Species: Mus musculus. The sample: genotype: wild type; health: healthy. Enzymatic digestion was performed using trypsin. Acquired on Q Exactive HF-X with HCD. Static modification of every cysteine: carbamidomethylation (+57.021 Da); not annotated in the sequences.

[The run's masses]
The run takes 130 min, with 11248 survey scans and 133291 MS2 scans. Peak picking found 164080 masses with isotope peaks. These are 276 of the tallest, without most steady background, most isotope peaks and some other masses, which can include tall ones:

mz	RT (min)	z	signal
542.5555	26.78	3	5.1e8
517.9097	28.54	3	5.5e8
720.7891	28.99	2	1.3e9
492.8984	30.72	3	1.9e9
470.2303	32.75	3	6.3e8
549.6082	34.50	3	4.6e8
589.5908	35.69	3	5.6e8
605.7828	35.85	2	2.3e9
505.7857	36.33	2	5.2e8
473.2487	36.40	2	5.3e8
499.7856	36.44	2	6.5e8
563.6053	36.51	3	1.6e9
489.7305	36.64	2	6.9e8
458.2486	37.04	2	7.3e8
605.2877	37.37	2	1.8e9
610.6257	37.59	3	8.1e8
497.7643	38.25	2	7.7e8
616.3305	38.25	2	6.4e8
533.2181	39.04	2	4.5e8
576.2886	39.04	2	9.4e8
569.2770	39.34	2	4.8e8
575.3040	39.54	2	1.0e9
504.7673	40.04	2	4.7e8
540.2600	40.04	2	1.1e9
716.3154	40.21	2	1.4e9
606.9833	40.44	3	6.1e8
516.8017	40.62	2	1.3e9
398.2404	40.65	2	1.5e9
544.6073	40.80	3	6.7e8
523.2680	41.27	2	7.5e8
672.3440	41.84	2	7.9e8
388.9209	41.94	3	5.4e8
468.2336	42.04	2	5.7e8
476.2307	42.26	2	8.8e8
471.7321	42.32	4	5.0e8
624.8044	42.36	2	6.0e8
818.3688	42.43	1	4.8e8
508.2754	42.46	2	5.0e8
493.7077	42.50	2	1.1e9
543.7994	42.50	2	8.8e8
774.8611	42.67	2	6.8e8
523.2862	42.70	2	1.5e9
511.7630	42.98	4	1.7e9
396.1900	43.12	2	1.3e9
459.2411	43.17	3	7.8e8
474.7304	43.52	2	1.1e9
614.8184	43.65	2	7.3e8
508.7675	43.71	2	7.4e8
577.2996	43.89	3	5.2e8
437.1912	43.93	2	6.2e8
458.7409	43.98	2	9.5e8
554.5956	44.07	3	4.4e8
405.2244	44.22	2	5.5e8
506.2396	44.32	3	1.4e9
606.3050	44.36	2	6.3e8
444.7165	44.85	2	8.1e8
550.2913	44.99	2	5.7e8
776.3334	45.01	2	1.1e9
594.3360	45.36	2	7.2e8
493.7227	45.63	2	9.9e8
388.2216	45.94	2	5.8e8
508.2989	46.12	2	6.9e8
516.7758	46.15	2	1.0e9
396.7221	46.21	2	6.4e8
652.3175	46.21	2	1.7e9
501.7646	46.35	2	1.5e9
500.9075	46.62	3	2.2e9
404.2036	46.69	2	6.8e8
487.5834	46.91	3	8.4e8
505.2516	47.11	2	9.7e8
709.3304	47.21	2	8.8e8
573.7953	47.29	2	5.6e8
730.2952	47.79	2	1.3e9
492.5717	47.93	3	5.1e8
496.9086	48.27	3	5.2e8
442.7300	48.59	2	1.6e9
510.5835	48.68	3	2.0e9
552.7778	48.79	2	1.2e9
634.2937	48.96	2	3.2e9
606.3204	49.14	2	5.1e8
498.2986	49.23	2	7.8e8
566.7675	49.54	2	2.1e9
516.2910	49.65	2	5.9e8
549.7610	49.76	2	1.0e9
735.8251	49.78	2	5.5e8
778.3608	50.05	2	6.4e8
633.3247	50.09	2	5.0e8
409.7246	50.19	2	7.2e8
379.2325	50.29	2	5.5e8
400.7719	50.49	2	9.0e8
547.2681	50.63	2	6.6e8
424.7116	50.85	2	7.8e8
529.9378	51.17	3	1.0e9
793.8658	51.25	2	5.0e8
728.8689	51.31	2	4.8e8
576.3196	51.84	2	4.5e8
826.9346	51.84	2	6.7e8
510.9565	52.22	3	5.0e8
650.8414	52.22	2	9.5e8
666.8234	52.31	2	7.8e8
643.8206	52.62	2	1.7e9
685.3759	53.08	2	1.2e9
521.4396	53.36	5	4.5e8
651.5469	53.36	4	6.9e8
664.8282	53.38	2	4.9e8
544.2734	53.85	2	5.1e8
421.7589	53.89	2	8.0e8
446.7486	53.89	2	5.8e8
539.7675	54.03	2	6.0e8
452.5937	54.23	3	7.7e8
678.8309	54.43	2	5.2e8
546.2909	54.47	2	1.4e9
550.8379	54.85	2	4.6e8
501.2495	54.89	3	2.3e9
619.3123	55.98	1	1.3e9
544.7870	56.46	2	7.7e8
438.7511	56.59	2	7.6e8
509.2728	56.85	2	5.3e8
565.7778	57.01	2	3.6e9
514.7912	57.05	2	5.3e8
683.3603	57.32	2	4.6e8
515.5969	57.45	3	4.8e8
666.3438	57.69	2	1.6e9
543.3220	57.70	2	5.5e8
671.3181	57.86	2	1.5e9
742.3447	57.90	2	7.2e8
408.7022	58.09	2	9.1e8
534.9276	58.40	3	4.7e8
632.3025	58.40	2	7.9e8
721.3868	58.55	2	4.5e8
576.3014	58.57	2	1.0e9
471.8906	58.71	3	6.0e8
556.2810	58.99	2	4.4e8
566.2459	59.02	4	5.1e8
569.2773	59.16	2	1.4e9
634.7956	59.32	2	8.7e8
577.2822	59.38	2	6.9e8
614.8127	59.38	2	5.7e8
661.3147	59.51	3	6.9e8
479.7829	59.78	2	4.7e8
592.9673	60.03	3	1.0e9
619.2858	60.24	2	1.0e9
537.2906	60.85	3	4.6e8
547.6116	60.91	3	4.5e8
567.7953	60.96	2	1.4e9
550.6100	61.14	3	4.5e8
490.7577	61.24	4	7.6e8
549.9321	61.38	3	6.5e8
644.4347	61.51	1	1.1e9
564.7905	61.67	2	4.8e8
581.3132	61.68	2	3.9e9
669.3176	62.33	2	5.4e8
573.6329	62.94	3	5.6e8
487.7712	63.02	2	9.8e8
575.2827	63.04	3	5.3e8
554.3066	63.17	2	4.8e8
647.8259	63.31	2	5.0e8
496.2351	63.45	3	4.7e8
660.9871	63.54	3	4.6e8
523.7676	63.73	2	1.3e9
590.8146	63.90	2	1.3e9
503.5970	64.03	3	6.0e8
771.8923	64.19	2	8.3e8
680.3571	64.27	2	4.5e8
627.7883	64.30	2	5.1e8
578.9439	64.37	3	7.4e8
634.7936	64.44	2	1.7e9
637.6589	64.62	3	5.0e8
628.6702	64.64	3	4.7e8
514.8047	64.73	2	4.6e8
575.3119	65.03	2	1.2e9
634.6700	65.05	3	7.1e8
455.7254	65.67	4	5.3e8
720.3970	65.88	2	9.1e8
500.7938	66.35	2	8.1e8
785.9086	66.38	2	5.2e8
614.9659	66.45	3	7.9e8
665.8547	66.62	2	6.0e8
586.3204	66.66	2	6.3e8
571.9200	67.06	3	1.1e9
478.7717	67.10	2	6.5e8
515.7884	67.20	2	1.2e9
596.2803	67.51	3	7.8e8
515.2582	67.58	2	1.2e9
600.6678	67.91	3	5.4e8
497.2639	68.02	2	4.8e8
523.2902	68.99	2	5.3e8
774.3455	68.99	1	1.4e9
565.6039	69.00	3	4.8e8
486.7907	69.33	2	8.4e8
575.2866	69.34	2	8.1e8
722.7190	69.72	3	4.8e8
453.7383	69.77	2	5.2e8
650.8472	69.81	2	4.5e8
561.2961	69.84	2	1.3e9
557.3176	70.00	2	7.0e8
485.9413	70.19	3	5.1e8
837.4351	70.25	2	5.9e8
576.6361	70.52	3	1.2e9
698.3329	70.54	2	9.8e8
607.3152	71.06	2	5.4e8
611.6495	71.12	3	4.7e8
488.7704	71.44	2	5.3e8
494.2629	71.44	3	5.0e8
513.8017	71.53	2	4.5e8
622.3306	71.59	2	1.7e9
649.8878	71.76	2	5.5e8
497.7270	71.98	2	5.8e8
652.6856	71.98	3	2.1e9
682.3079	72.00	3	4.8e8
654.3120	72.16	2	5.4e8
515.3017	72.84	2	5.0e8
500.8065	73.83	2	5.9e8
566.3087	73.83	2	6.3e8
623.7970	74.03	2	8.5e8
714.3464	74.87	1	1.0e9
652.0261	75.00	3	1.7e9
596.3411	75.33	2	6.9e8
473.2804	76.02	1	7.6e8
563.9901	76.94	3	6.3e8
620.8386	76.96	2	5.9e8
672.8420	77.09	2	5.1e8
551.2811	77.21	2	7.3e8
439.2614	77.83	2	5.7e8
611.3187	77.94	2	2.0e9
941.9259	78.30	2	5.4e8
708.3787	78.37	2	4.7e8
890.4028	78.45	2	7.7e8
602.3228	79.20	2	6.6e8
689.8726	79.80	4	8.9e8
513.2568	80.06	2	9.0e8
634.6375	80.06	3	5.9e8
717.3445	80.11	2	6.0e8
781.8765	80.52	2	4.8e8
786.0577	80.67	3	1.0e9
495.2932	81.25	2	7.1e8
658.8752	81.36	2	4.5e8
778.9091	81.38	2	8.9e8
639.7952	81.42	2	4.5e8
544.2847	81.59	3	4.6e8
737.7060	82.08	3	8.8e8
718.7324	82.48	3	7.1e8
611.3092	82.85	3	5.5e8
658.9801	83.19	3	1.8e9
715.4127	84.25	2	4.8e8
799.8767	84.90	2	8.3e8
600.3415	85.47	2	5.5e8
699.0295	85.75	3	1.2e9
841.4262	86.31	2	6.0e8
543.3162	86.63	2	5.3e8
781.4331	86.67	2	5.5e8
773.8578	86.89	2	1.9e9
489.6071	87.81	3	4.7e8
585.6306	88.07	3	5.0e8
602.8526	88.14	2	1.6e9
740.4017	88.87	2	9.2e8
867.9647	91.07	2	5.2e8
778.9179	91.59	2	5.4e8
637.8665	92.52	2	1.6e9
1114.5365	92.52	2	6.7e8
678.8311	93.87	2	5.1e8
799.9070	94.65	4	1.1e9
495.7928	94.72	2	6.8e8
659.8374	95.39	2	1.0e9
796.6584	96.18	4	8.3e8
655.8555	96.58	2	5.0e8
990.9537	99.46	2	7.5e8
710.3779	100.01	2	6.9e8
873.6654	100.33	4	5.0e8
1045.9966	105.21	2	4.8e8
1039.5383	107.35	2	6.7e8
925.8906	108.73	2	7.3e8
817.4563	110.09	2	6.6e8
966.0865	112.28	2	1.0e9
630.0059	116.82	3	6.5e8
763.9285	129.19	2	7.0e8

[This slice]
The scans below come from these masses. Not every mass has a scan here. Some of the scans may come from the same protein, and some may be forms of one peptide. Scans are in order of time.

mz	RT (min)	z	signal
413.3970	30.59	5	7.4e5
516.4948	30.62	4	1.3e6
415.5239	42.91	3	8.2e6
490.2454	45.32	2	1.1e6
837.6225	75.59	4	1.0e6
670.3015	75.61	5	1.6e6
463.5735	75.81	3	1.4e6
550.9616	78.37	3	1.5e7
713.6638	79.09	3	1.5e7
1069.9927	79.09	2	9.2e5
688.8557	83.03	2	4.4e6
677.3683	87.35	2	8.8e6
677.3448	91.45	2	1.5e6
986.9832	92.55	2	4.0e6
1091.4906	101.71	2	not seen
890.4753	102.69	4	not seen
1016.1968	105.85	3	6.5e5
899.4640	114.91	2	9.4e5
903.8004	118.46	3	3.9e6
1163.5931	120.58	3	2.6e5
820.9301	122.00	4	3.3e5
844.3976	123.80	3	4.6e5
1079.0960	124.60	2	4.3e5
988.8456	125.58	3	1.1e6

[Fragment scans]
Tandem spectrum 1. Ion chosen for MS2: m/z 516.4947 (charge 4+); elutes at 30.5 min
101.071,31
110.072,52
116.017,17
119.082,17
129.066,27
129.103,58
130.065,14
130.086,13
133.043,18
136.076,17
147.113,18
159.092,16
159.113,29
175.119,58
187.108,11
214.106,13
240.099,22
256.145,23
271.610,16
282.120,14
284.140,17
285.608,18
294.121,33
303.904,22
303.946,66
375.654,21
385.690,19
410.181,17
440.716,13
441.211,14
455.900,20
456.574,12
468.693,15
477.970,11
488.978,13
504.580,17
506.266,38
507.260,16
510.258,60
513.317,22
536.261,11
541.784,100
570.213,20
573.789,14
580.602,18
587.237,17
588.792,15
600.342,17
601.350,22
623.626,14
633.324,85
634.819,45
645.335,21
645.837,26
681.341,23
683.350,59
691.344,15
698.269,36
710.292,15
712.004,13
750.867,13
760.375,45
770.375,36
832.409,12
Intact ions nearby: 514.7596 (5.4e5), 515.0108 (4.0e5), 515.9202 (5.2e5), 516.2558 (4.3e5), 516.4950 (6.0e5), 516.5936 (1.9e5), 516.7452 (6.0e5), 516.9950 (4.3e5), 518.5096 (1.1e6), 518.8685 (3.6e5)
Best candidate: SGHQCQPWALQHPHSHR (almost certain, 99%)
Source protein: Tyrosine-protein kinase transmembrane receptor ROR2 (Ror2, Q9Z138)
Fragment assignments: 101.07 (imm Q); 110.07 (imm H); 133.04 (imm C(cam)); 159.09 (imm W); 175.12 (y1); 256.15 (int PW-CO); 282.12 (b3); 284.14 (int PW); 285.61 (b5++); 385.69 (y6++); 410.18 (b4); 440.72 (y7-H2O++); 441.21 (y7-NH3++); 455.90 (y11+++); 506.27 (y8++); 536.26 (y4); 541.78 (y9++); 570.21 (b5); 633.32 (y5); 634.82 (y10++); 683.35 (y11++); 698.27 (b6); 770.38 (y6)

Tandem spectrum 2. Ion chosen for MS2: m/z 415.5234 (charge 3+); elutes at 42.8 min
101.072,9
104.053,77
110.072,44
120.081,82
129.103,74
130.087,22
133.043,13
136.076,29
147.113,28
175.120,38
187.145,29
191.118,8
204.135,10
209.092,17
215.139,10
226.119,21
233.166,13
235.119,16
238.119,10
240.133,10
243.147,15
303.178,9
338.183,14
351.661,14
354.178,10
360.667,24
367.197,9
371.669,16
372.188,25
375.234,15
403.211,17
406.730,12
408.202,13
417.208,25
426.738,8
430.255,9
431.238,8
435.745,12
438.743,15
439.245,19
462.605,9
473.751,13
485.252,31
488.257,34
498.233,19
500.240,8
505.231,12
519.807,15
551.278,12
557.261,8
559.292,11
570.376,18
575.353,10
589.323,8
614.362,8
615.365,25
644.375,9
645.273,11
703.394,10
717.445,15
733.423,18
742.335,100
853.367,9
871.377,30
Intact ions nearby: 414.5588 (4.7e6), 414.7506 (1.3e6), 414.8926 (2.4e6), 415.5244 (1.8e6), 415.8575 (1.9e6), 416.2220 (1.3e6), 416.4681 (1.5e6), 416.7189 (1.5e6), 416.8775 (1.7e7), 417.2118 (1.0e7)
Best candidate: MNKEPCFYR (almost certain, 99%)
Source protein: UDP-GlcNAc:betaGal beta-1,3-N-acetylglucosaminyltransferase 7 (B3gnt7, Q8K0J2)
Fragment assignments: 104.05 (imm M); 120.08 (imm F); 133.04 (imm C(cam)); 136.08 (imm Y); 175.12 (y1); 338.18 (y2); 354.18 (int NKE-H2O); 371.67 (y5++); 372.19 (int NKE); 485.25 (y3); 500.24 (y7++); 557.26 (y8++); 742.34 (y5); 853.37 (y6-H2O); 871.38 (y6)

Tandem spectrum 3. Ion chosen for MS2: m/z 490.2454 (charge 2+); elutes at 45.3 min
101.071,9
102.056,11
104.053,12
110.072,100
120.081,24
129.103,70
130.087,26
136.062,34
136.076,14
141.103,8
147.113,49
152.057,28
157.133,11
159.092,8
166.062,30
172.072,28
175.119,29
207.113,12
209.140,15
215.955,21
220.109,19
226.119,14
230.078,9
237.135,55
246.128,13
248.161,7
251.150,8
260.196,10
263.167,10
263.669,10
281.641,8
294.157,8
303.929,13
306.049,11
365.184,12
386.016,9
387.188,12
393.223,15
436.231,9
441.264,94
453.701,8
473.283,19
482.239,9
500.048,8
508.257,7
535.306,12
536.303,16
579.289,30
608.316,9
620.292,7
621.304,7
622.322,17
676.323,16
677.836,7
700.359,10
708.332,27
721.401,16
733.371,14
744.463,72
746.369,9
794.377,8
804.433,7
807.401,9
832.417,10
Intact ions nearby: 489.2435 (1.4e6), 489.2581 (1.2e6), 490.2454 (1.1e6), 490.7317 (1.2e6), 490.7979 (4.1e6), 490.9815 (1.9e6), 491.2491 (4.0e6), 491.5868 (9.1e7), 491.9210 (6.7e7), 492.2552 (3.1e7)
Best candidate: no peptide assigned
Some peaks fit a peptide that may have been co-isolated: VHGVSQLIK, 2+, precursor 490.80. Ions: 147.11 (y1); 237.14 (b2); 260.20 (y2); 294.16 (b3); 393.22 (b4); 608.32 (b6); 721.40 (b7); 744.46 (y7)

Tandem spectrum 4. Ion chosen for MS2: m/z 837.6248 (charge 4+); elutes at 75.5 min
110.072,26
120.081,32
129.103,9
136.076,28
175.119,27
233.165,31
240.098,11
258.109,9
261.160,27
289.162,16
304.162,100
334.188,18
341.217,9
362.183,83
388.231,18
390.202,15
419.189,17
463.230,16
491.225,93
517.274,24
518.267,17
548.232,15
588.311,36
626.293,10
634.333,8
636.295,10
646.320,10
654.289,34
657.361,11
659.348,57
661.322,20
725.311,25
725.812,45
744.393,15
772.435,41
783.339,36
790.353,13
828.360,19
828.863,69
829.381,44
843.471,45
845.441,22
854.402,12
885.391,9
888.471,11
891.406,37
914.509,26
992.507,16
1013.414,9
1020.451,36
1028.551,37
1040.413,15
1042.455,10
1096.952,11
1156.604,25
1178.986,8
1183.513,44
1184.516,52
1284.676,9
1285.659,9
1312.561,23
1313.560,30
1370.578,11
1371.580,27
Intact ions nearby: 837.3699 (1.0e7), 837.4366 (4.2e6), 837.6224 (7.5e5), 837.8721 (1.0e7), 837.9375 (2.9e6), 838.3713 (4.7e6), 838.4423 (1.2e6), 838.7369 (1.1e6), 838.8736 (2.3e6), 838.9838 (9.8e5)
Best candidate: YASDSHTCVDTKHDEMMAIYFTSGTTGPPK (about even, 60%)
Source protein: Acyl-coenzyme A synthetase ACSM3, mitochondrial (Acsm3, Q3UNX5), if the peptide is right
Fragment assignments: 110.07 (imm H); 120.08 (imm F); 129.10 (y1-H2O); 136.08 (imm Y); 341.22 (y3); 657.36 (y7); 744.39 (y8); 845.44 (y9); 992.51 (y10); 1040.41 (b18++); 1096.95 (b19++)
Further peaks fit a co-eluting peptide: FLEQQNAALAAEVNR, 2+, precursor 837.43. Ions: 175.12 (y1); 261.16 (b2); 289.16 (y2); 388.23 (y3); 390.20 (b3); 517.27 (y4); 588.31 (y5); 646.32 (b5); 659.35 (y6); 772.44 (y7); 843.47 (y8); 914.51 (y9); 1028.55 (y10); 1156.60 (y11); 1284.68 (y12)

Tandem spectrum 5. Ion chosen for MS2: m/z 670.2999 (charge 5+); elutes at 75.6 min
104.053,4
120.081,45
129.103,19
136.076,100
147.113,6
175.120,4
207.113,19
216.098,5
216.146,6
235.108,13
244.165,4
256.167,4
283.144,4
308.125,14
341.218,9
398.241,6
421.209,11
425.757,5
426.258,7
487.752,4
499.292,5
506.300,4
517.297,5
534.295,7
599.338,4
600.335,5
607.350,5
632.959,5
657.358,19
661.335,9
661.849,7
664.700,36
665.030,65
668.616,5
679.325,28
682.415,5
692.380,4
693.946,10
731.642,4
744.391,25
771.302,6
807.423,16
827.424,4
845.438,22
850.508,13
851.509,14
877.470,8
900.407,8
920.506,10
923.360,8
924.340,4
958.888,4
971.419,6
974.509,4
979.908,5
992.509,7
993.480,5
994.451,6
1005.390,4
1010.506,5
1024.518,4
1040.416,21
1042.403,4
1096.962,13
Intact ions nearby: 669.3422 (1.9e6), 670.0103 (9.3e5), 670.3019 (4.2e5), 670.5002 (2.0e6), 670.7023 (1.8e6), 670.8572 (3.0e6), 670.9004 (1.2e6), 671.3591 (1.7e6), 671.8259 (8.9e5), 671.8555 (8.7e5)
Best candidate: YASDSHTCVDTKHDEMMAIYFTSGTTGPPK (highly likely, 90%)
Source protein: Acyl-coenzyme A synthetase ACSM3, mitochondrial (Acsm3, Q3UNX5)
Fragment assignments: 104.05 (imm M); 120.08 (imm F); 129.10 (y1-H2O); 136.08 (imm Y); 147.11 (y1); 207.11 (a2); 235.11 (b2); 244.17 (y2); 341.22 (y3); 398.24 (y4); 487.75 (y10-H2O++); 499.29 (y5); 600.34 (y6); 657.36 (y7); 693.95 (b18+++); 731.64 (b19+++); 744.39 (y8); 827.42 (y9-H2O); 845.44 (y9); 992.51 (y10); 1040.42 (b18++); 1096.96 (b19++)
Further peaks fit a co-eluting peptide: SGYLLKPEFMR, 2+, precursor 670.86. Ions: 175.12 (y1); 308.13 (b3); 421.21 (b4); 534.30 (b5); 679.33 (y5); 807.42 (y6); 920.51 (y7)

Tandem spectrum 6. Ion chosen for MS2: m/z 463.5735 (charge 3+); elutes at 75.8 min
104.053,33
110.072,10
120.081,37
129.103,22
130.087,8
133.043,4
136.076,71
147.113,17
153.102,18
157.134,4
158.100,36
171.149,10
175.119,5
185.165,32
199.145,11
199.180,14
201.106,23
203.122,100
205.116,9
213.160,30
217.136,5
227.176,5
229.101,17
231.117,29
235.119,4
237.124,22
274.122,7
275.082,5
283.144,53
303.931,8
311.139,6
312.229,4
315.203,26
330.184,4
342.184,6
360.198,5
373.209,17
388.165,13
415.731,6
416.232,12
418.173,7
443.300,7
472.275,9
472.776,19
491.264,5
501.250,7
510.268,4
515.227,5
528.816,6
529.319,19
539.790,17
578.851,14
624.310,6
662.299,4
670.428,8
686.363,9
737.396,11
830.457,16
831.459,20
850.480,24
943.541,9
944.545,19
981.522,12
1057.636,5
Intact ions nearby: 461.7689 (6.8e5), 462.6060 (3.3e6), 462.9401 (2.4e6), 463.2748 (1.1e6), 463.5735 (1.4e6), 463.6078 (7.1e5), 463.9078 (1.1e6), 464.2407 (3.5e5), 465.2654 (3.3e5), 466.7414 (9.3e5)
Best candidate: YFPMLLNHPEK (almost certain, 99%)
Source protein: UDP-GlcNAc:betaGal beta-1,3-N-acetylglucosaminyltransferase 7 (B3gnt7, Q8K0J2)
Fragment assignments: 104.05 (imm M); 110.07 (imm H); 120.08 (imm F); 129.10 (y1-H2O); 130.09 (y1-NH3); 136.08 (imm Y); 147.11 (y1); 283.14 (a2); 311.14 (b2); 342.18 (int PML); 360.20 (y6-H2O++); 373.21 (y3); 491.26 (y8++); 510.27 (y4); 539.79 (y9++); 624.31 (y5); 737.40 (y6); 850.48 (y7); 981.52 (y8)
Further peaks fit a co-eluting peptide: MVVLLCNLKPAK, 3+, precursor 462.61. Ions: 231.12 (b2); 315.20 (y3); 330.18 (b3); 443.30 (y4); 670.43 (y6); 830.46 (y7); 943.54 (y8)

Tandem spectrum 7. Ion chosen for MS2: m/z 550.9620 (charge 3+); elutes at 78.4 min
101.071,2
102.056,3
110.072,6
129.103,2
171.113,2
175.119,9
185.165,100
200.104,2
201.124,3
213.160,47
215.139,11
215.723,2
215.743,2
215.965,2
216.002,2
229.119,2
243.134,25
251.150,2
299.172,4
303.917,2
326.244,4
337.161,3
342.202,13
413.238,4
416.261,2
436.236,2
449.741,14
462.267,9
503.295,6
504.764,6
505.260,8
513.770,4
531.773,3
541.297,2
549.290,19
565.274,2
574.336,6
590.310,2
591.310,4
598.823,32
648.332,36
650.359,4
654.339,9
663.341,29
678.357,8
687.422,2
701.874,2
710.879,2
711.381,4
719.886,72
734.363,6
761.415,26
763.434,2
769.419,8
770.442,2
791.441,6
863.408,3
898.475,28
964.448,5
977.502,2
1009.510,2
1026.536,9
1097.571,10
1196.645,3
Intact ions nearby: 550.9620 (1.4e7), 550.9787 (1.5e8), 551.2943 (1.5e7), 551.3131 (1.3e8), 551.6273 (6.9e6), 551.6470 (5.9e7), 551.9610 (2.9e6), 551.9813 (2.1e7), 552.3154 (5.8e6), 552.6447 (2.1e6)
Best candidate: KFANILTEACSLQR (highly likely, 90%)
Source protein: Acyl-coenzyme A synthetase ACSM3, mitochondrial (Acsm3, Q3UNX5)
Fragment assignments: 101.07 (imm Q); 102.06 (imm E); 175.12 (y1); 416.26 (y3); 503.30 (y4); 574.34 (b5); 687.42 (b6); 734.36 (y6); 863.41 (y7); 964.45 (y8)
Further peaks fit a co-eluting peptide: LVLEVAQHLGESTVR, 3+, precursor 550.98. Ions: 213.16 (b2); 326.24 (b3); 462.27 (y4); 591.31 (y5); 648.33 (y6); 761.42 (y7); 898.48 (y8); 1026.54 (y9); 1097.57 (y10); 1196.65 (y11)

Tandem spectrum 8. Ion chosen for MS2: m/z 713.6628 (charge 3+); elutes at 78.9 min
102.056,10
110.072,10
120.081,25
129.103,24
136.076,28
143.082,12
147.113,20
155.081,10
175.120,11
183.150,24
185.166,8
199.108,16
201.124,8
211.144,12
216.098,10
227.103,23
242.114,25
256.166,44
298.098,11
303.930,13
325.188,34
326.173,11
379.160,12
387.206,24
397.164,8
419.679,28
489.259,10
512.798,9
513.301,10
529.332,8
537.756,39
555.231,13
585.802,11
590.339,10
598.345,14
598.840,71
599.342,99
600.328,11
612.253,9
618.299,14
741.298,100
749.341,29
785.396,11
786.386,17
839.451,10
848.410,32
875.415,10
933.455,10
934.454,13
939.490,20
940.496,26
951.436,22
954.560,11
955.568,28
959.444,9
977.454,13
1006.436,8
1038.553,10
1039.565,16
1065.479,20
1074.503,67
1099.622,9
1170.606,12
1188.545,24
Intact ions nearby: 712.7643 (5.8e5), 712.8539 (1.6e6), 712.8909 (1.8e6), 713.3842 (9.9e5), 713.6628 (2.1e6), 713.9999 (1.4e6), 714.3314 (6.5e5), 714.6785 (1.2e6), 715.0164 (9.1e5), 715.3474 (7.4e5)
Best candidate: HCVSAGEPINPEVMEQWR (almost certain, 99%)
Source protein: Acyl-coenzyme A synthetase ACSM3, mitochondrial (Acsm3, Q3UNX5)
Fragment assignments: 102.06 (imm E); 110.07 (imm H); 175.12 (y1); 216.10 (int SAG); 298.10 (b2); 325.19 (int PIN); 326.17 (int PEV); 397.16 (b3); 419.68 (b8++); 489.26 (y3); 537.76 (y8++); 555.23 (b5); 612.25 (b6); 618.30 (y4); 741.30 (b7); 749.34 (y5); 848.41 (y6); 951.44 (b9); 959.44 (y7-H2O); 977.45 (y7); 1065.48 (b10); 1074.50 (y8); 1188.55 (y9)

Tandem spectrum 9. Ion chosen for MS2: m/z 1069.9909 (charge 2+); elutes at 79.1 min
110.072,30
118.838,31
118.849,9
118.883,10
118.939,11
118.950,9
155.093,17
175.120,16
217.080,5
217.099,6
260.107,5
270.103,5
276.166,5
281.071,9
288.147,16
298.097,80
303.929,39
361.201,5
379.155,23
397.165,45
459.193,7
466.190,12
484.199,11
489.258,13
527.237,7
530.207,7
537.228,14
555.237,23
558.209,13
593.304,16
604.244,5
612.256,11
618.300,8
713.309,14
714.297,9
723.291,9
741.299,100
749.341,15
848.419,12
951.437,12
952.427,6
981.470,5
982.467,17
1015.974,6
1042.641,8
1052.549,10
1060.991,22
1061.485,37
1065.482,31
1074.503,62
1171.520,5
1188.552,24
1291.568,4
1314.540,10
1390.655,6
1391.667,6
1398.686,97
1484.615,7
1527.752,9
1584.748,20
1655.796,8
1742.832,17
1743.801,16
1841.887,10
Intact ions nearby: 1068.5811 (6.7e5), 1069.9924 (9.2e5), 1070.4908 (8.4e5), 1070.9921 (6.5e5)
Same neutral mass as scan 8, at another charge and at about the same time. Shared peaks include scan 8's b10, y1, y3, y4, y5, y6, y8 and y9.
Best candidate: HCVSAGEPINPEVMEQWR (almost certain, 99%)
Source protein: Acyl-coenzyme A synthetase ACSM3, mitochondrial (Acsm3, Q3UNX5)
Fragment assignments: 110.07 (imm H); 175.12 (y1); 260.11 (int CV); 270.10 (a2); 298.10 (b2); 361.20 (y2); 379.16 (b3-H2O); 397.17 (b3); 466.19 (b4-H2O); 484.20 (b4); 489.26 (y3); 527.24 (a5); 537.23 (b5-H2O); 555.24 (b5); 612.26 (b6); 618.30 (y4); 713.31 (a7); 723.29 (b7-H2O); 741.30 (b7); 749.34 (y5); 848.42 (y6); 951.44 (b9); 1060.99 (prec-H2O++); 1061.49 (prec-NH3++); 1065.48 (b10); 1074.50 (y8); 1171.52 (y9-NH3); 1188.55 (y9); 1291.57 (b12); 1390.66 (b13); 1391.67 (b13 iso1); 1398.69 (y11); 1584.75 (y13); 1655.80 (y14); 1742.83 (y15); 1841.89 (y16)

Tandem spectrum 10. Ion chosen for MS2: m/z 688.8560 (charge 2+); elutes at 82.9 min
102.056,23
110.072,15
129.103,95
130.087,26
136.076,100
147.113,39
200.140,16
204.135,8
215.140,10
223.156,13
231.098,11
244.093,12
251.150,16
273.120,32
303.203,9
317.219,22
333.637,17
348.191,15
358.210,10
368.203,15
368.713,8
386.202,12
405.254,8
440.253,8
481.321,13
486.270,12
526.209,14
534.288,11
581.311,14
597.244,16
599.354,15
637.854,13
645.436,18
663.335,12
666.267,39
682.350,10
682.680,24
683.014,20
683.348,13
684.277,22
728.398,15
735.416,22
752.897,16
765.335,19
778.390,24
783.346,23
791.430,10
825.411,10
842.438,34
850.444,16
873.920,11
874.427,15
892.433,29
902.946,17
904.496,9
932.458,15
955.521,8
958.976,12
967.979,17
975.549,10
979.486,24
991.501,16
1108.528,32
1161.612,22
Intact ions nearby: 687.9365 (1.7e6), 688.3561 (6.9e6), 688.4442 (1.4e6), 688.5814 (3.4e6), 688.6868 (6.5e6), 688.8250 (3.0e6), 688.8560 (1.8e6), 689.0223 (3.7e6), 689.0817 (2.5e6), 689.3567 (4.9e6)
Best candidate: TGNLVNPNSFWK (highly likely, 90%)
Source protein: UDP-GlcNAc:betaGal beta-1,3-N-acetylglucosaminyltransferase 7 (B3gnt7, Q8K0J2)
Fragment assignments: 129.10 (y1-H2O); 130.09 (y1-NH3); 147.11 (y1); 273.12 (b3); 358.21 (a4); 386.20 (b4); 581.31 (b6-H2O); 778.39 (y6); 874.43 (y7-H2O); 892.43 (y7); 991.50 (y8)
Further peaks fit a co-eluting peptide: HIDCASVYGNETEIGEALKESVGSGK, 4+, precursor 688.33. Ions: 204.14 (y2); 251.15 (b2); 348.19 (y4); 526.21 (b4); 534.29 (y6); 597.24 (b5); 663.34 (y7); 684.28 (b6); 783.35 (b7); 791.43 (y8); 975.55 (y10); 1161.61 (y12)

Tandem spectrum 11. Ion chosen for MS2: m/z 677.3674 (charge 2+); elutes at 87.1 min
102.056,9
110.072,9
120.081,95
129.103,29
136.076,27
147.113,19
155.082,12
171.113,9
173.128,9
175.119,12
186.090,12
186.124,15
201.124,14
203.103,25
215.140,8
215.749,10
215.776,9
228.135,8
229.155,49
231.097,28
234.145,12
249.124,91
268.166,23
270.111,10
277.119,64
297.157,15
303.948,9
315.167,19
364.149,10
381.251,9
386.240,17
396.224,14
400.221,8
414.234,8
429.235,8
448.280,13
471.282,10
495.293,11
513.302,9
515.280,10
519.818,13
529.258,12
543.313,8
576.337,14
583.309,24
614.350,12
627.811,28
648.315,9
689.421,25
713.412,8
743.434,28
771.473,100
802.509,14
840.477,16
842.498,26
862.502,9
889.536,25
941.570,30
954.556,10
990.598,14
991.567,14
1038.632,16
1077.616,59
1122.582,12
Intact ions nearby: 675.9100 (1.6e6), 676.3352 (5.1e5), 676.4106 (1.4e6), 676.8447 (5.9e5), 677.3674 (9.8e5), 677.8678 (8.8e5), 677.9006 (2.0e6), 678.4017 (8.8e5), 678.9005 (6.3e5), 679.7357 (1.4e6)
Best candidate: FESTSILQTLSK (almost certain, 99%)
Source protein: Acyl-coenzyme A synthetase ACSM3, mitochondrial (Acsm3, Q3UNX5)
Fragment assignments: 102.06 (imm E); 120.08 (imm F); 129.10 (y1-H2O); 147.11 (y1); 234.15 (y2); 249.12 (a2); 277.12 (b2); 364.15 (b3); 448.28 (y4); 576.34 (y5); 689.42 (y6); 802.51 (y7); 889.54 (y8); 1077.62 (y10)
Further peaks fit a co-eluting peptide: LGGSVVVSLEGKPL, 2+, precursor 677.90. Ions: 171.11 (b2); 228.14 (b3); 229.16 (y2); 315.17 (b4); 414.23 (b5); 513.30 (b6); 543.31 (y5); 743.43 (y7); 842.50 (y8); 941.57 (y9)

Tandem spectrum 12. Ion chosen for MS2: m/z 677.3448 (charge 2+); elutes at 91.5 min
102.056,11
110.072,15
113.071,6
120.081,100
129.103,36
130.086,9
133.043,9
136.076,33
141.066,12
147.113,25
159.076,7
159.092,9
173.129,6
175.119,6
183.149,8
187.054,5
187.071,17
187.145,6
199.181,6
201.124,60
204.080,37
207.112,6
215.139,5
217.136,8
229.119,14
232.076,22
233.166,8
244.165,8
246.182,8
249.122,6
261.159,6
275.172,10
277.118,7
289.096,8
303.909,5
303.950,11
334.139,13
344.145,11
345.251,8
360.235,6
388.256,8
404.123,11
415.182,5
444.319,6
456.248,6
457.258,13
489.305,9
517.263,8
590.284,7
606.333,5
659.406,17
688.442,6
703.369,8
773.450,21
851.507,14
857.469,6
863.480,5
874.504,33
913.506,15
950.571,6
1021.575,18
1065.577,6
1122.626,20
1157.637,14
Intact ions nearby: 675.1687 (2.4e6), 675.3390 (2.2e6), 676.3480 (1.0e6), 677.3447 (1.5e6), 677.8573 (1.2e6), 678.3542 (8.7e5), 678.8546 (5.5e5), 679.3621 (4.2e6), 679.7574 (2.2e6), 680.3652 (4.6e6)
Best candidate: CAGDVYMLVVVK (highly likely, 90%)
Source protein: UDP-GlcNAc:betaGal beta-1,3-N-acetylglucosaminyltransferase 7 (B3gnt7, Q8K0J2)
Fragment assignments: 129.10 (y1-H2O); 130.09 (y1-NH3); 133.04 (a1); 136.08 (imm Y); 147.11 (y1); 204.08 (a2); 232.08 (b2); 246.18 (y2); 289.10 (b3); 345.25 (y3); 404.12 (b4); 444.32 (y4); 688.44 (y6); 851.51 (y7); 950.57 (y8); 1122.63 (y10)

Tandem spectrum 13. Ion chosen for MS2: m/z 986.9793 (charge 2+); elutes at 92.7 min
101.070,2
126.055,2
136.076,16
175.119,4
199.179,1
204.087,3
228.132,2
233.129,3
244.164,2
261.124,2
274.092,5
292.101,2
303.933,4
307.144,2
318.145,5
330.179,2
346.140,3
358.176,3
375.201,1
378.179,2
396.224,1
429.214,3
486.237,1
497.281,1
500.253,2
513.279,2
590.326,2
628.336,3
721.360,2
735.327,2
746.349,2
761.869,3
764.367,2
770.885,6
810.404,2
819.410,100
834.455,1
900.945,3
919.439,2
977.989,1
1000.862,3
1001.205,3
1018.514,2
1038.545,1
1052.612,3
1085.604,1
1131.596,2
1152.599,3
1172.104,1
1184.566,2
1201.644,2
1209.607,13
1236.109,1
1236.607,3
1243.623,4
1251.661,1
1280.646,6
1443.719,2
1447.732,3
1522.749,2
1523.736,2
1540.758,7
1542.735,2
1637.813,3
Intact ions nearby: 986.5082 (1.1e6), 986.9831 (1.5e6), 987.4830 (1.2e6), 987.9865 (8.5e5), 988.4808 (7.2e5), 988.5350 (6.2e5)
Best candidate: ATYPPYAGGGGFLMSGSLAR (highly likely, 90%)
Source protein: UDP-GlcNAc:betaGal beta-1,3-N-acetylglucosaminyltransferase 7 (B3gnt7, Q8K0J2)
Fragment assignments: 136.08 (imm Y); 175.12 (y1); 233.13 (int YP-CO); 261.12 (int YP); 318.15 (b3-H2O); 358.18 (int YPP); 375.20 (int GGFL); 429.21 (int PPYA); 486.24 (int PPYAG); 590.33 (y6); 721.36 (y7); 746.35 (b7-H2O); 761.87 (y16-H2O++); 764.37 (b7); 770.89 (y16++); 810.40 (y17-H2O++); 819.41 (y17++); 834.46 (y8); 900.95 (y18++); 977.99 (prec-H2O++); 1038.55 (y10); 1152.60 (y12); 1209.61 (y13); 1280.65 (y14); 1443.72 (y15); 1522.75 (y16-H2O); 1523.74 (y16-NH3); 1540.76 (y16); 1637.81 (y17)

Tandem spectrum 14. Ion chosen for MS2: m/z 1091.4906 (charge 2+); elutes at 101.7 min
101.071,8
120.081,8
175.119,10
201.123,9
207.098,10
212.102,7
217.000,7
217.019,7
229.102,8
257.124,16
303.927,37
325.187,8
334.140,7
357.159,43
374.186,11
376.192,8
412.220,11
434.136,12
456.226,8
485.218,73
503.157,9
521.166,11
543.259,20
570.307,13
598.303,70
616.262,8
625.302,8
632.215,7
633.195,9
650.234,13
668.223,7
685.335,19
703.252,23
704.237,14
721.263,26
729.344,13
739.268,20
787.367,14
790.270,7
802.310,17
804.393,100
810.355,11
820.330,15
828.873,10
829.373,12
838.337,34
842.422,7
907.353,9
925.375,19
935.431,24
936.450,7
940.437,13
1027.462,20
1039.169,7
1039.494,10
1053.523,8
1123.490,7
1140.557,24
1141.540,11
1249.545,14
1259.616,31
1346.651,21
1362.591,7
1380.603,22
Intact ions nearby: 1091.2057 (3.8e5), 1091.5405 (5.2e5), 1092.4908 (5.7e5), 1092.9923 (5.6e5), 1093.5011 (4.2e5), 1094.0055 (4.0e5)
Best candidate: STGCDFAVSPNLMPM(+15.99)QQIST(-18.01) (less likely, 15%); STGCDFAVSPNLMPM(+15.99)QQIS(-18.01)T (less likely, 10%); STGCDFAVSPNLMP(+15.99)MQQIST(-18.01) (less likely, 5%)
The peaks do not settle the modification site.
Source protein: Succinyl-CoA:3-ketoacid coenzyme A transferase 1, mitochondrial (Oxct1, Q9D0K2), if the peptide is right
Fragment assignments for the leading candidate: 101.07 (imm Q); 120.08 (imm F); 325.19 (int PNL); 334.14 (int DFA); 412.22 (y4-H2O); 434.14 (int TGCD); 456.23 (int PNLM); 503.16 (b5-H2O); 521.17 (b5); 650.23 (b6-H2O); 668.22 (b6); 721.26 (b7-H2O); 739.27 (b7); 820.33 (b8-H2O); 838.34 (b8); 907.35 (b9-H2O); 925.38 (b9); 1249.55 (b12); 1362.59 (b13-H2O); 1380.60 (b13)

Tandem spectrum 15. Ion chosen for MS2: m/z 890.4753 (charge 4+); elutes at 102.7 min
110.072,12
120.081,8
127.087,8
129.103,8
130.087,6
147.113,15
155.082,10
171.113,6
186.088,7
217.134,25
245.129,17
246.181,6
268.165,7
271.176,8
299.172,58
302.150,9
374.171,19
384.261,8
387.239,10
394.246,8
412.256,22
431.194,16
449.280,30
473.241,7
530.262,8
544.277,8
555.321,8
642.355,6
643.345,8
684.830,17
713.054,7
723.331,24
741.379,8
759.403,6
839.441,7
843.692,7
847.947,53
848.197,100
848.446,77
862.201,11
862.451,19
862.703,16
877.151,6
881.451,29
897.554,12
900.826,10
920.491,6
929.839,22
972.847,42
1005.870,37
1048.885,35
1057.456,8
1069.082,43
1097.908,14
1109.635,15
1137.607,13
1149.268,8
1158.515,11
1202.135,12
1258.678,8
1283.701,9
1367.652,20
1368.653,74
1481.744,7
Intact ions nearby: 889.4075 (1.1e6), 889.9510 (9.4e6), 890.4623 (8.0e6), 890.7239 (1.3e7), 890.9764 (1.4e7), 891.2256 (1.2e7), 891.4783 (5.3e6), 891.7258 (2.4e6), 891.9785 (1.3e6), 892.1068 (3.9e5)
Best candidate: IGPFEVESALIEHPSIAESAVVSSPDPIRGEVVK (almost certain, 99%)
Source protein: Acyl-coenzyme A synthetase ACSM3, mitochondrial (Acsm3, Q3UNX5)
Fragment assignments: 110.07 (imm H); 120.08 (imm F); 129.10 (y1-H2O); 130.09 (y1-NH3); 147.11 (y1); 171.11 (b2); 246.18 (y2); 268.17 (b3); 302.15 (int GPF); 374.17 (int PFE); 431.19 (int GPFE); 449.28 (y8++); 473.24 (int PFEV); 544.28 (b5); 555.32 (y10++); 642.36 (y12++); 643.35 (b6); 713.05 (y21+++); 839.44 (y24+++); 847.95 (y32++++); 848.20 (y32++++ iso1); 848.45 (y32++++ iso2); 862.20 (y33++++); 862.45 (y33++++ iso1); 862.70 (y33++++ iso2); 877.15 (y25+++); 897.55 (y8); 900.83 (y26+++); 920.49 (y18++); 929.84 (y27+++); 972.85 (y28+++); 1005.87 (y29+++); 1048.89 (y30+++); 1069.08 (y21++); 1097.91 (y31+++); 1109.64 (y10); 1137.61 (y22++); 1149.27 (y33+++); 1202.14 (y23++); 1258.68 (y24++); 1283.70 (y12)
Further peaks fit a co-eluting peptide: QGLLPLTFADPSDYNK, 2+, precursor 889.95. Ions: 186.09 (b2); 299.17 (b3); 412.26 (b4); 723.33 (y6); 1367.65 (y12)

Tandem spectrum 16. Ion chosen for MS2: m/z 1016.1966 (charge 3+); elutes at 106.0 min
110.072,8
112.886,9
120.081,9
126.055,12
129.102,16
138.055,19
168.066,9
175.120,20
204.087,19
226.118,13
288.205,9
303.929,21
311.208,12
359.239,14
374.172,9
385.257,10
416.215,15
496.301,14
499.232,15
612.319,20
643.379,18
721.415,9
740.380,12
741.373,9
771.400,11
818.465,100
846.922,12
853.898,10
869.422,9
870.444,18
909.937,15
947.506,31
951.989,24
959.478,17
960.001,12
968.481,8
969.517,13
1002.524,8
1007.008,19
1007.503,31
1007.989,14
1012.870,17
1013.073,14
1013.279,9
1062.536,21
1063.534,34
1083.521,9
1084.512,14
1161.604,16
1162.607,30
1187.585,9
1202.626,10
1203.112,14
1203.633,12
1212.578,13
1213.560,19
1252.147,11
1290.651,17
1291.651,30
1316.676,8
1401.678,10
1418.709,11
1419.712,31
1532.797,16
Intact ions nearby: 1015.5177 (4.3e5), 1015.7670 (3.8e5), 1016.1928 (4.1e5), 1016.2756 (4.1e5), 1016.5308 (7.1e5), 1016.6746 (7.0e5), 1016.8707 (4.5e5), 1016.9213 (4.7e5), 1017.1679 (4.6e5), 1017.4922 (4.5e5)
Compared with scan 15, the neutral mass is about 512.30 Da lighter. Moved by the same mass, divided by the ion's charge: scan 15's y8 to 385.26 (y3 here), y12 to 771.40 (y7 here), y24++ to 1002.52 (y19++ here).
Best candidate: IGPFEVESALIEHPSIAESAVVSSPDPIR (highly likely, 90%)
Source protein: Acyl-coenzyme A synthetase ACSM3, mitochondrial (Acsm3, Q3UNX5)
Fragment assignments: 110.07 (imm H); 120.08 (imm F); 175.12 (y1); 288.21 (y2); 385.26 (y3); 771.40 (y7); 1002.52 (y19++); 1202.63 (y23++); 1252.15 (y24++); 1316.68 (y25++)

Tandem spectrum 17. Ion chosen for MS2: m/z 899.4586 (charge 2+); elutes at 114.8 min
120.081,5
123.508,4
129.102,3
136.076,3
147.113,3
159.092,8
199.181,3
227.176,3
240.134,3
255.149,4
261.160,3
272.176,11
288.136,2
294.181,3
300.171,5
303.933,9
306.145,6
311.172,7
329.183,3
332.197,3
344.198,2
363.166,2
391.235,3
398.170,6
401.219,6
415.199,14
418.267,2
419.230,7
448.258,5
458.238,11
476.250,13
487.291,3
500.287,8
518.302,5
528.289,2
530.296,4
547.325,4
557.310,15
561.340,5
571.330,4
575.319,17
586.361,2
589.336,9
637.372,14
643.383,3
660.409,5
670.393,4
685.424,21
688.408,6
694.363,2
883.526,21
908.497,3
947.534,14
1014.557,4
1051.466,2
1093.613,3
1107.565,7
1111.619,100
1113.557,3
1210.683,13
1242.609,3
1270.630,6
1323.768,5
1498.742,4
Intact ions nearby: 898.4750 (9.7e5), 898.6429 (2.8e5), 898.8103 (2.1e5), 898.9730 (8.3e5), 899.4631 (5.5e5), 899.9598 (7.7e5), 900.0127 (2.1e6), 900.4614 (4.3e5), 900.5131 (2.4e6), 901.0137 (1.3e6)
Best candidate: WLDIYCPNVPFVFK (almost certain, 99%)
Source protein: UDP-GlcNAc:betaGal beta-1,3-N-acetylglucosaminyltransferase 7 (B3gnt7, Q8K0J2)
Fragment assignments: 120.08 (imm F); 129.10 (y1-H2O); 136.08 (imm Y); 147.11 (y1); 159.09 (imm W); 272.18 (a2); 294.18 (y2); 300.17 (b2); 311.17 (int PNV); 344.20 (int VPF); 415.20 (b3); 458.24 (int NVPF); 637.37 (y5); 947.53 (y8); 1107.57 (y9); 1270.63 (y10); 1498.74 (y12)

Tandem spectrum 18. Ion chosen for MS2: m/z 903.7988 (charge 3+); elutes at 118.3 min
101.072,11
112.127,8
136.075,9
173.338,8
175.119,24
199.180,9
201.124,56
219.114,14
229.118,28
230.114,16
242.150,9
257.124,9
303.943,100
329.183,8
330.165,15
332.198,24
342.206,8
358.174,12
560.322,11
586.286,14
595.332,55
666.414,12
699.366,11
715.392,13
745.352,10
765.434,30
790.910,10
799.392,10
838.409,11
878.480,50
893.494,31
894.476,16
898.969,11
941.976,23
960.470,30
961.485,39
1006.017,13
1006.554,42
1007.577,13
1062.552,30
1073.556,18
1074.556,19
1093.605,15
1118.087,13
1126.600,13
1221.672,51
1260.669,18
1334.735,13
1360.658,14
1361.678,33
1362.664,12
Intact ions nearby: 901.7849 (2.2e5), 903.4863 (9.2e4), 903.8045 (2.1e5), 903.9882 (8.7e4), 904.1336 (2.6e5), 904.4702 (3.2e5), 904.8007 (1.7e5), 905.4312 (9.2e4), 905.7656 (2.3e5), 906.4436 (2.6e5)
Best candidate: DITQQLQSMCVALGASIQGLPSHVR (almost certain, 99%)
Source protein: Perilipin-3 (Plin3, Q9DBG5)
Fragment assignments: 101.07 (imm Q); 175.12 (y1); 201.12 (a2); 229.12 (b2); 230.11 (int TQ); 242.15 (int QL); 257.12 (int QQ); 329.18 (int LQS); 330.17 (b3); 358.17 (int TQQ); 586.29 (b5); 595.33 (y5); 699.37 (b6); 765.43 (y7); 893.49 (y8); 941.98 (y18++); 1006.02 (y19++); 1062.55 (y20++); 1093.61 (y10); 1118.09 (y21-NH3++); 1126.60 (y21++); 1221.67 (y12); 1334.74 (y13)

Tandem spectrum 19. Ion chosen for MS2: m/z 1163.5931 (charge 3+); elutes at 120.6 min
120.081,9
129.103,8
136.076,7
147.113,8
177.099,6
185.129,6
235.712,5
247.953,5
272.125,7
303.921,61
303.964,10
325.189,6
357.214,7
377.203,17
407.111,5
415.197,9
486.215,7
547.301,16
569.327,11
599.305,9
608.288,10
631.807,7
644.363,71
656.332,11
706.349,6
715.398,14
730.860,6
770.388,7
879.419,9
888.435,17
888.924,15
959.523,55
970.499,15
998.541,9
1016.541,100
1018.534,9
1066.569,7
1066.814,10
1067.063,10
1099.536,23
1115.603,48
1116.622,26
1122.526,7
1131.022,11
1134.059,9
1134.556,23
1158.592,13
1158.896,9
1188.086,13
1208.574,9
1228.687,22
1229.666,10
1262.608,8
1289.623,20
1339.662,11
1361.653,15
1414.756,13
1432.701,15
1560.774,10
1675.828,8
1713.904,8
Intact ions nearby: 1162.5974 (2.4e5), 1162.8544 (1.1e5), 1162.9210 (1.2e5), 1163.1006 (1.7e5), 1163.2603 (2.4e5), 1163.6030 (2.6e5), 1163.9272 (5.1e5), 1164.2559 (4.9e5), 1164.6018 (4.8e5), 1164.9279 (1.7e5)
Best candidate: AREALDNTVEYVAQNTPAMWLVGPFAPGITEK (almost certain, 99%)
Source protein: Perilipin-3 (Plin3, Q9DBG5)
Fragment assignments: 120.08 (imm F); 129.10 (y1-H2O); 136.08 (imm Y); 147.11 (y1); 185.13 (int AL); 377.20 (y3); 486.22 (int PAMW); 547.30 (y5); 599.31 (int PAMWL); 631.81 (b11++); 644.36 (y6); 656.33 (b6); 715.40 (y7); 770.39 (b7); 879.42 (b16-H2O++); 888.44 (b16++); 959.52 (y9); 970.50 (b9); 998.54 (y10-H2O); 1016.54 (y10); 1099.54 (b10); 1115.60 (y11); 1122.53 (b20-NH3++); 1131.02 (b20++); 1228.69 (y12); 1262.61 (b11); 1361.65 (b12); 1414.76 (y13); 1432.70 (b13); 1560.77 (b14); 1713.90 (y16)

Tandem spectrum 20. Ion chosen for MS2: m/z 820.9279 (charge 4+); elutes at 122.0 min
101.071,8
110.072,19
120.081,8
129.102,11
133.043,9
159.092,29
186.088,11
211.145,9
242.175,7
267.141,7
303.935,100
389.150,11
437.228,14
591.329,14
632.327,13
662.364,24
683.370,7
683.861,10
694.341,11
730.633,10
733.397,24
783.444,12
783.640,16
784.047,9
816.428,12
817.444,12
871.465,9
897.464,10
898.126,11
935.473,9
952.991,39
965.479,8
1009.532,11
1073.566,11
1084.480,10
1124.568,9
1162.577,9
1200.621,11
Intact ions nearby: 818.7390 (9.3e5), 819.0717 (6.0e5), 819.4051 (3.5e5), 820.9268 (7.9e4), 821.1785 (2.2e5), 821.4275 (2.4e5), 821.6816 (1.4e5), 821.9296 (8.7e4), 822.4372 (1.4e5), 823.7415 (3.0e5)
Best candidate: IWHPNISSVTGAICLDILKDQWAAAMTLR (highly likely, 90%)
Source protein: Ubiquitin-conjugating enzyme E2 K (Ube2k, P61087)
Fragment assignments: 101.07 (imm Q); 110.07 (imm H); 133.04 (imm C(cam)); 159.09 (imm W); 389.15 (int CLD); 437.23 (b3); 591.33 (y5); 632.33 (b12++); 662.36 (y6); 733.40 (y7); 816.43 (y14++); 897.46 (b24+++); 935.47 (b8); 952.99 (y16++); 1009.53 (y17++); 1073.57 (y19++); 1162.58 (y10)

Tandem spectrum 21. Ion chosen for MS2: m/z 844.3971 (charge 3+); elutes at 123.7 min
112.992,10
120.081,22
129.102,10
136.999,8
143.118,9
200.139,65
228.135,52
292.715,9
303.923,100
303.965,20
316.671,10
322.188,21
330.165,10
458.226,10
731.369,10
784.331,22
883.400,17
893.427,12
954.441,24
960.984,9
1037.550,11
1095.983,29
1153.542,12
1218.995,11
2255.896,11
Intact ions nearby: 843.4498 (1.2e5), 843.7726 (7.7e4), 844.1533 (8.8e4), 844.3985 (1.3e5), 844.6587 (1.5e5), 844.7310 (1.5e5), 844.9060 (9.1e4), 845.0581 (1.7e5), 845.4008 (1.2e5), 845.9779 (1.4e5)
Best candidate: unassigned

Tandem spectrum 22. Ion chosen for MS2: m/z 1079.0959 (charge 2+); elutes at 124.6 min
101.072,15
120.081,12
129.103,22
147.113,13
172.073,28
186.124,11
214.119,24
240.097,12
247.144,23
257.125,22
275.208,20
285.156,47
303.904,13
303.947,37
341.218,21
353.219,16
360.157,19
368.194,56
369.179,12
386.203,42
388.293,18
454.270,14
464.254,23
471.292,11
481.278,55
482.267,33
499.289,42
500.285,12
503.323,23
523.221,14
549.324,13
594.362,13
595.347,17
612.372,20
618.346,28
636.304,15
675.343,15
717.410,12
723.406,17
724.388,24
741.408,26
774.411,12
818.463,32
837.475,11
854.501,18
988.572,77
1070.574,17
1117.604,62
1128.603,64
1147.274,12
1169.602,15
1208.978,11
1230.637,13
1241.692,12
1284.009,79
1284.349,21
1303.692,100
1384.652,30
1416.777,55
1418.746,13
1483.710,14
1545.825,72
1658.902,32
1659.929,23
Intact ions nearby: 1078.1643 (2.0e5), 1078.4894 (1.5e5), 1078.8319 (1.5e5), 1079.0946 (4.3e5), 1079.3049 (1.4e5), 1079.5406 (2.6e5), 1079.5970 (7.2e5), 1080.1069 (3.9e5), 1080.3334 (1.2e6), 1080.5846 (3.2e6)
Best candidate: NGLTLIELWEGLTVDDIKK (almost certain, 99%)
Source protein: Succinyl-CoA:3-ketoacid coenzyme A transferase 1, mitochondrial (Oxct1, Q9D0K2)
Fragment assignments: 129.10 (y1-H2O); 147.11 (y1); 172.07 (b2); 275.21 (y2); 285.16 (b3); 368.19 (b4-H2O); 369.18 (b4-NH3); 386.20 (b4); 388.29 (y3); 471.29 (a5); 481.28 (b5-H2O); 482.27 (b5-NH3); 499.29 (b5); 503.32 (y4); 594.36 (b6-H2O); 595.35 (b6-NH3); 612.37 (b6); 618.35 (y5); 717.41 (y6); 723.41 (b7-H2O); 724.39 (b7-NH3); 741.41 (b7); 818.46 (y7); 837.48 (b8-NH3); 854.50 (b8); 988.57 (y9); 1070.57 (prec-NH3++); 1117.60 (y10); 1303.69 (y11); 1416.78 (y12); 1545.83 (y13); 1658.90 (y14)
Further peaks fit a co-eluting peptide: NVVSQFVSSMSASADVLAMSK, 2+, precursor 1079.52. Ions: 214.12 (b2); 675.34 (b6); 774.41 (b7); 1384.65 (y14); 1483.71 (y15)

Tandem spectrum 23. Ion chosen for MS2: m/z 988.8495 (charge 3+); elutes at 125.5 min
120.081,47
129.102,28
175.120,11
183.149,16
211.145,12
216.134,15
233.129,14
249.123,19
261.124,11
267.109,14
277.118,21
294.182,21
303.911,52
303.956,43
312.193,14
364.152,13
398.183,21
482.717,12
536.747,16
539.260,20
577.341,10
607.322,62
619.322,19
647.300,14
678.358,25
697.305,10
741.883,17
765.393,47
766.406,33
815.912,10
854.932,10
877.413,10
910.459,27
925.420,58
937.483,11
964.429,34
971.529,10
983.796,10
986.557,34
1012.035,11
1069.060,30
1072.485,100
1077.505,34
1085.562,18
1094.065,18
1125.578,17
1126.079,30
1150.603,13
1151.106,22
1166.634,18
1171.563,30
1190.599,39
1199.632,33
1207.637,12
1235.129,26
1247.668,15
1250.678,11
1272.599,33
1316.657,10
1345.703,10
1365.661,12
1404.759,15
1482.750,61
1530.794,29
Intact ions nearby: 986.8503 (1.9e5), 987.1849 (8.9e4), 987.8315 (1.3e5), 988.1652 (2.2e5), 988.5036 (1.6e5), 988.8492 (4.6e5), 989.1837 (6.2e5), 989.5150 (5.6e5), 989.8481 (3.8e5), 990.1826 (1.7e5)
Best candidate: FESTSILQTLSKFPITVFCSAPTAYR (almost certain, 99%)
Source protein: Acyl-coenzyme A synthetase ACSM3, mitochondrial (Acsm3, Q3UNX5)
Fragment assignments: 120.08 (imm F); 175.12 (y1); 183.15 (int PI-CO); 211.15 (int PI); 216.13 (int SK); 249.12 (a2); 277.12 (b2); 294.18 (int PIT-H2O); 312.19 (int PIT); 364.15 (b3); 536.75 (y9++); 607.32 (y5); 647.30 (b6-H2O); 678.36 (y6); 741.88 (b13++); 765.39 (y7); 925.42 (y8); 1012.04 (b18-NH3++); 1072.49 (y9); 1085.56 (y19-NH3++); 1094.07 (y19++); 1150.60 (y20++); 1151.11 (y20++ iso1); 1171.56 (y10); 1190.60 (b11-NH3); 1207.64 (b11); 1250.68 (y22++); 1272.60 (y11); 1482.75 (y13)

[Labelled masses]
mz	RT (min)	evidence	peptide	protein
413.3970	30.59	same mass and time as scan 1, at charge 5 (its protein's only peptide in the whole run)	SGHQCQPWALQHPHSHR	Ror2 (rests on one peptide)
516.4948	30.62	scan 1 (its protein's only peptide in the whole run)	SGHQCQPWALQHPHSHR	Ror2 (rests on one peptide)
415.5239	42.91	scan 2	MNKEPCFYR	B3gnt7
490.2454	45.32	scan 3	unassigned	-
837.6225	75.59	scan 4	YASDSHTCVDTKHDEMMAIYFTSGTTGPPK (uncertain)	Acsm3, if the peptide is right
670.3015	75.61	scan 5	YASDSHTCVDTKHDEMMAIYFTSGTTGPPK	Acsm3
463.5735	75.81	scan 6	YFPMLLNHPEK	B3gnt7
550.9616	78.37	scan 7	KFANILTEACSLQR	Acsm3
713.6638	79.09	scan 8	HCVSAGEPINPEVMEQWR	Acsm3
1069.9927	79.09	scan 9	HCVSAGEPINPEVMEQWR	Acsm3
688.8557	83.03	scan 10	TGNLVNPNSFWK	B3gnt7
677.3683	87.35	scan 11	FESTSILQTLSK	Acsm3
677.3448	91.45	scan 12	CAGDVYMLVVVK	B3gnt7
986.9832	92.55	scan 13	ATYPPYAGGGGFLMSGSLAR	B3gnt7
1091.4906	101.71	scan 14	STGCDFAVSPNLMPM(+15.99)QQIST(-18.01) (only a guess)	Oxct1, if the peptide is right
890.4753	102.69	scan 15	IGPFEVESALIEHPSIAESAVVSSPDPIRGEVVK	Acsm3
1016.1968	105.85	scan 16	IGPFEVESALIEHPSIAESAVVSSPDPIR	Acsm3
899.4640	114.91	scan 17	WLDIYCPNVPFVFK	B3gnt7
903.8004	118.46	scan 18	DITQQLQSMCVALGASIQGLPSHVR	Plin3
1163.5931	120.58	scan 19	AREALDNTVEYVAQNTPAMWLVGPFAPGITEK	Plin3
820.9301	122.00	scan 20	IWHPNISSVTGAICLDILKDQWAAAMTLR	Ube2k
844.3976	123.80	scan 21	unassigned	-
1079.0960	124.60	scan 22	NGLTLIELWEGLTVDDIKK	Oxct1
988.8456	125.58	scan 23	FESTSILQTLSKFPITVFCSAPTAYR	Acsm3

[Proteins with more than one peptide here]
- Scans 2, 6, 10, 12, 13 and 17: 6 peptides of UDP-GlcNAc:betaGal beta-1,3-N-acetylglucosaminyltransferase 7 (B3gnt7, Q8K0J2). These scans cover residues 48-59, 115-137, 221-234, 288-307 and 356-364 of its 397 residues.
- Scans 5, 7, 8, 9, 11, 15, 16 and 23: 7 peptides of Acyl-coenzyme A synthetase ACSM3, mitochondrial (Acsm3, Q3UNX5). These scans cover residues 100-113, 208-237, 300-325, 342-359 and 482-515 of its 580 residues. Scan 4 may belong here too.
- Scans 18 and 19: 2 peptides of Perilipin-3 (Plin3, Q9DBG5). These scans cover residues 336-360 and 401-432 of its 437 residues.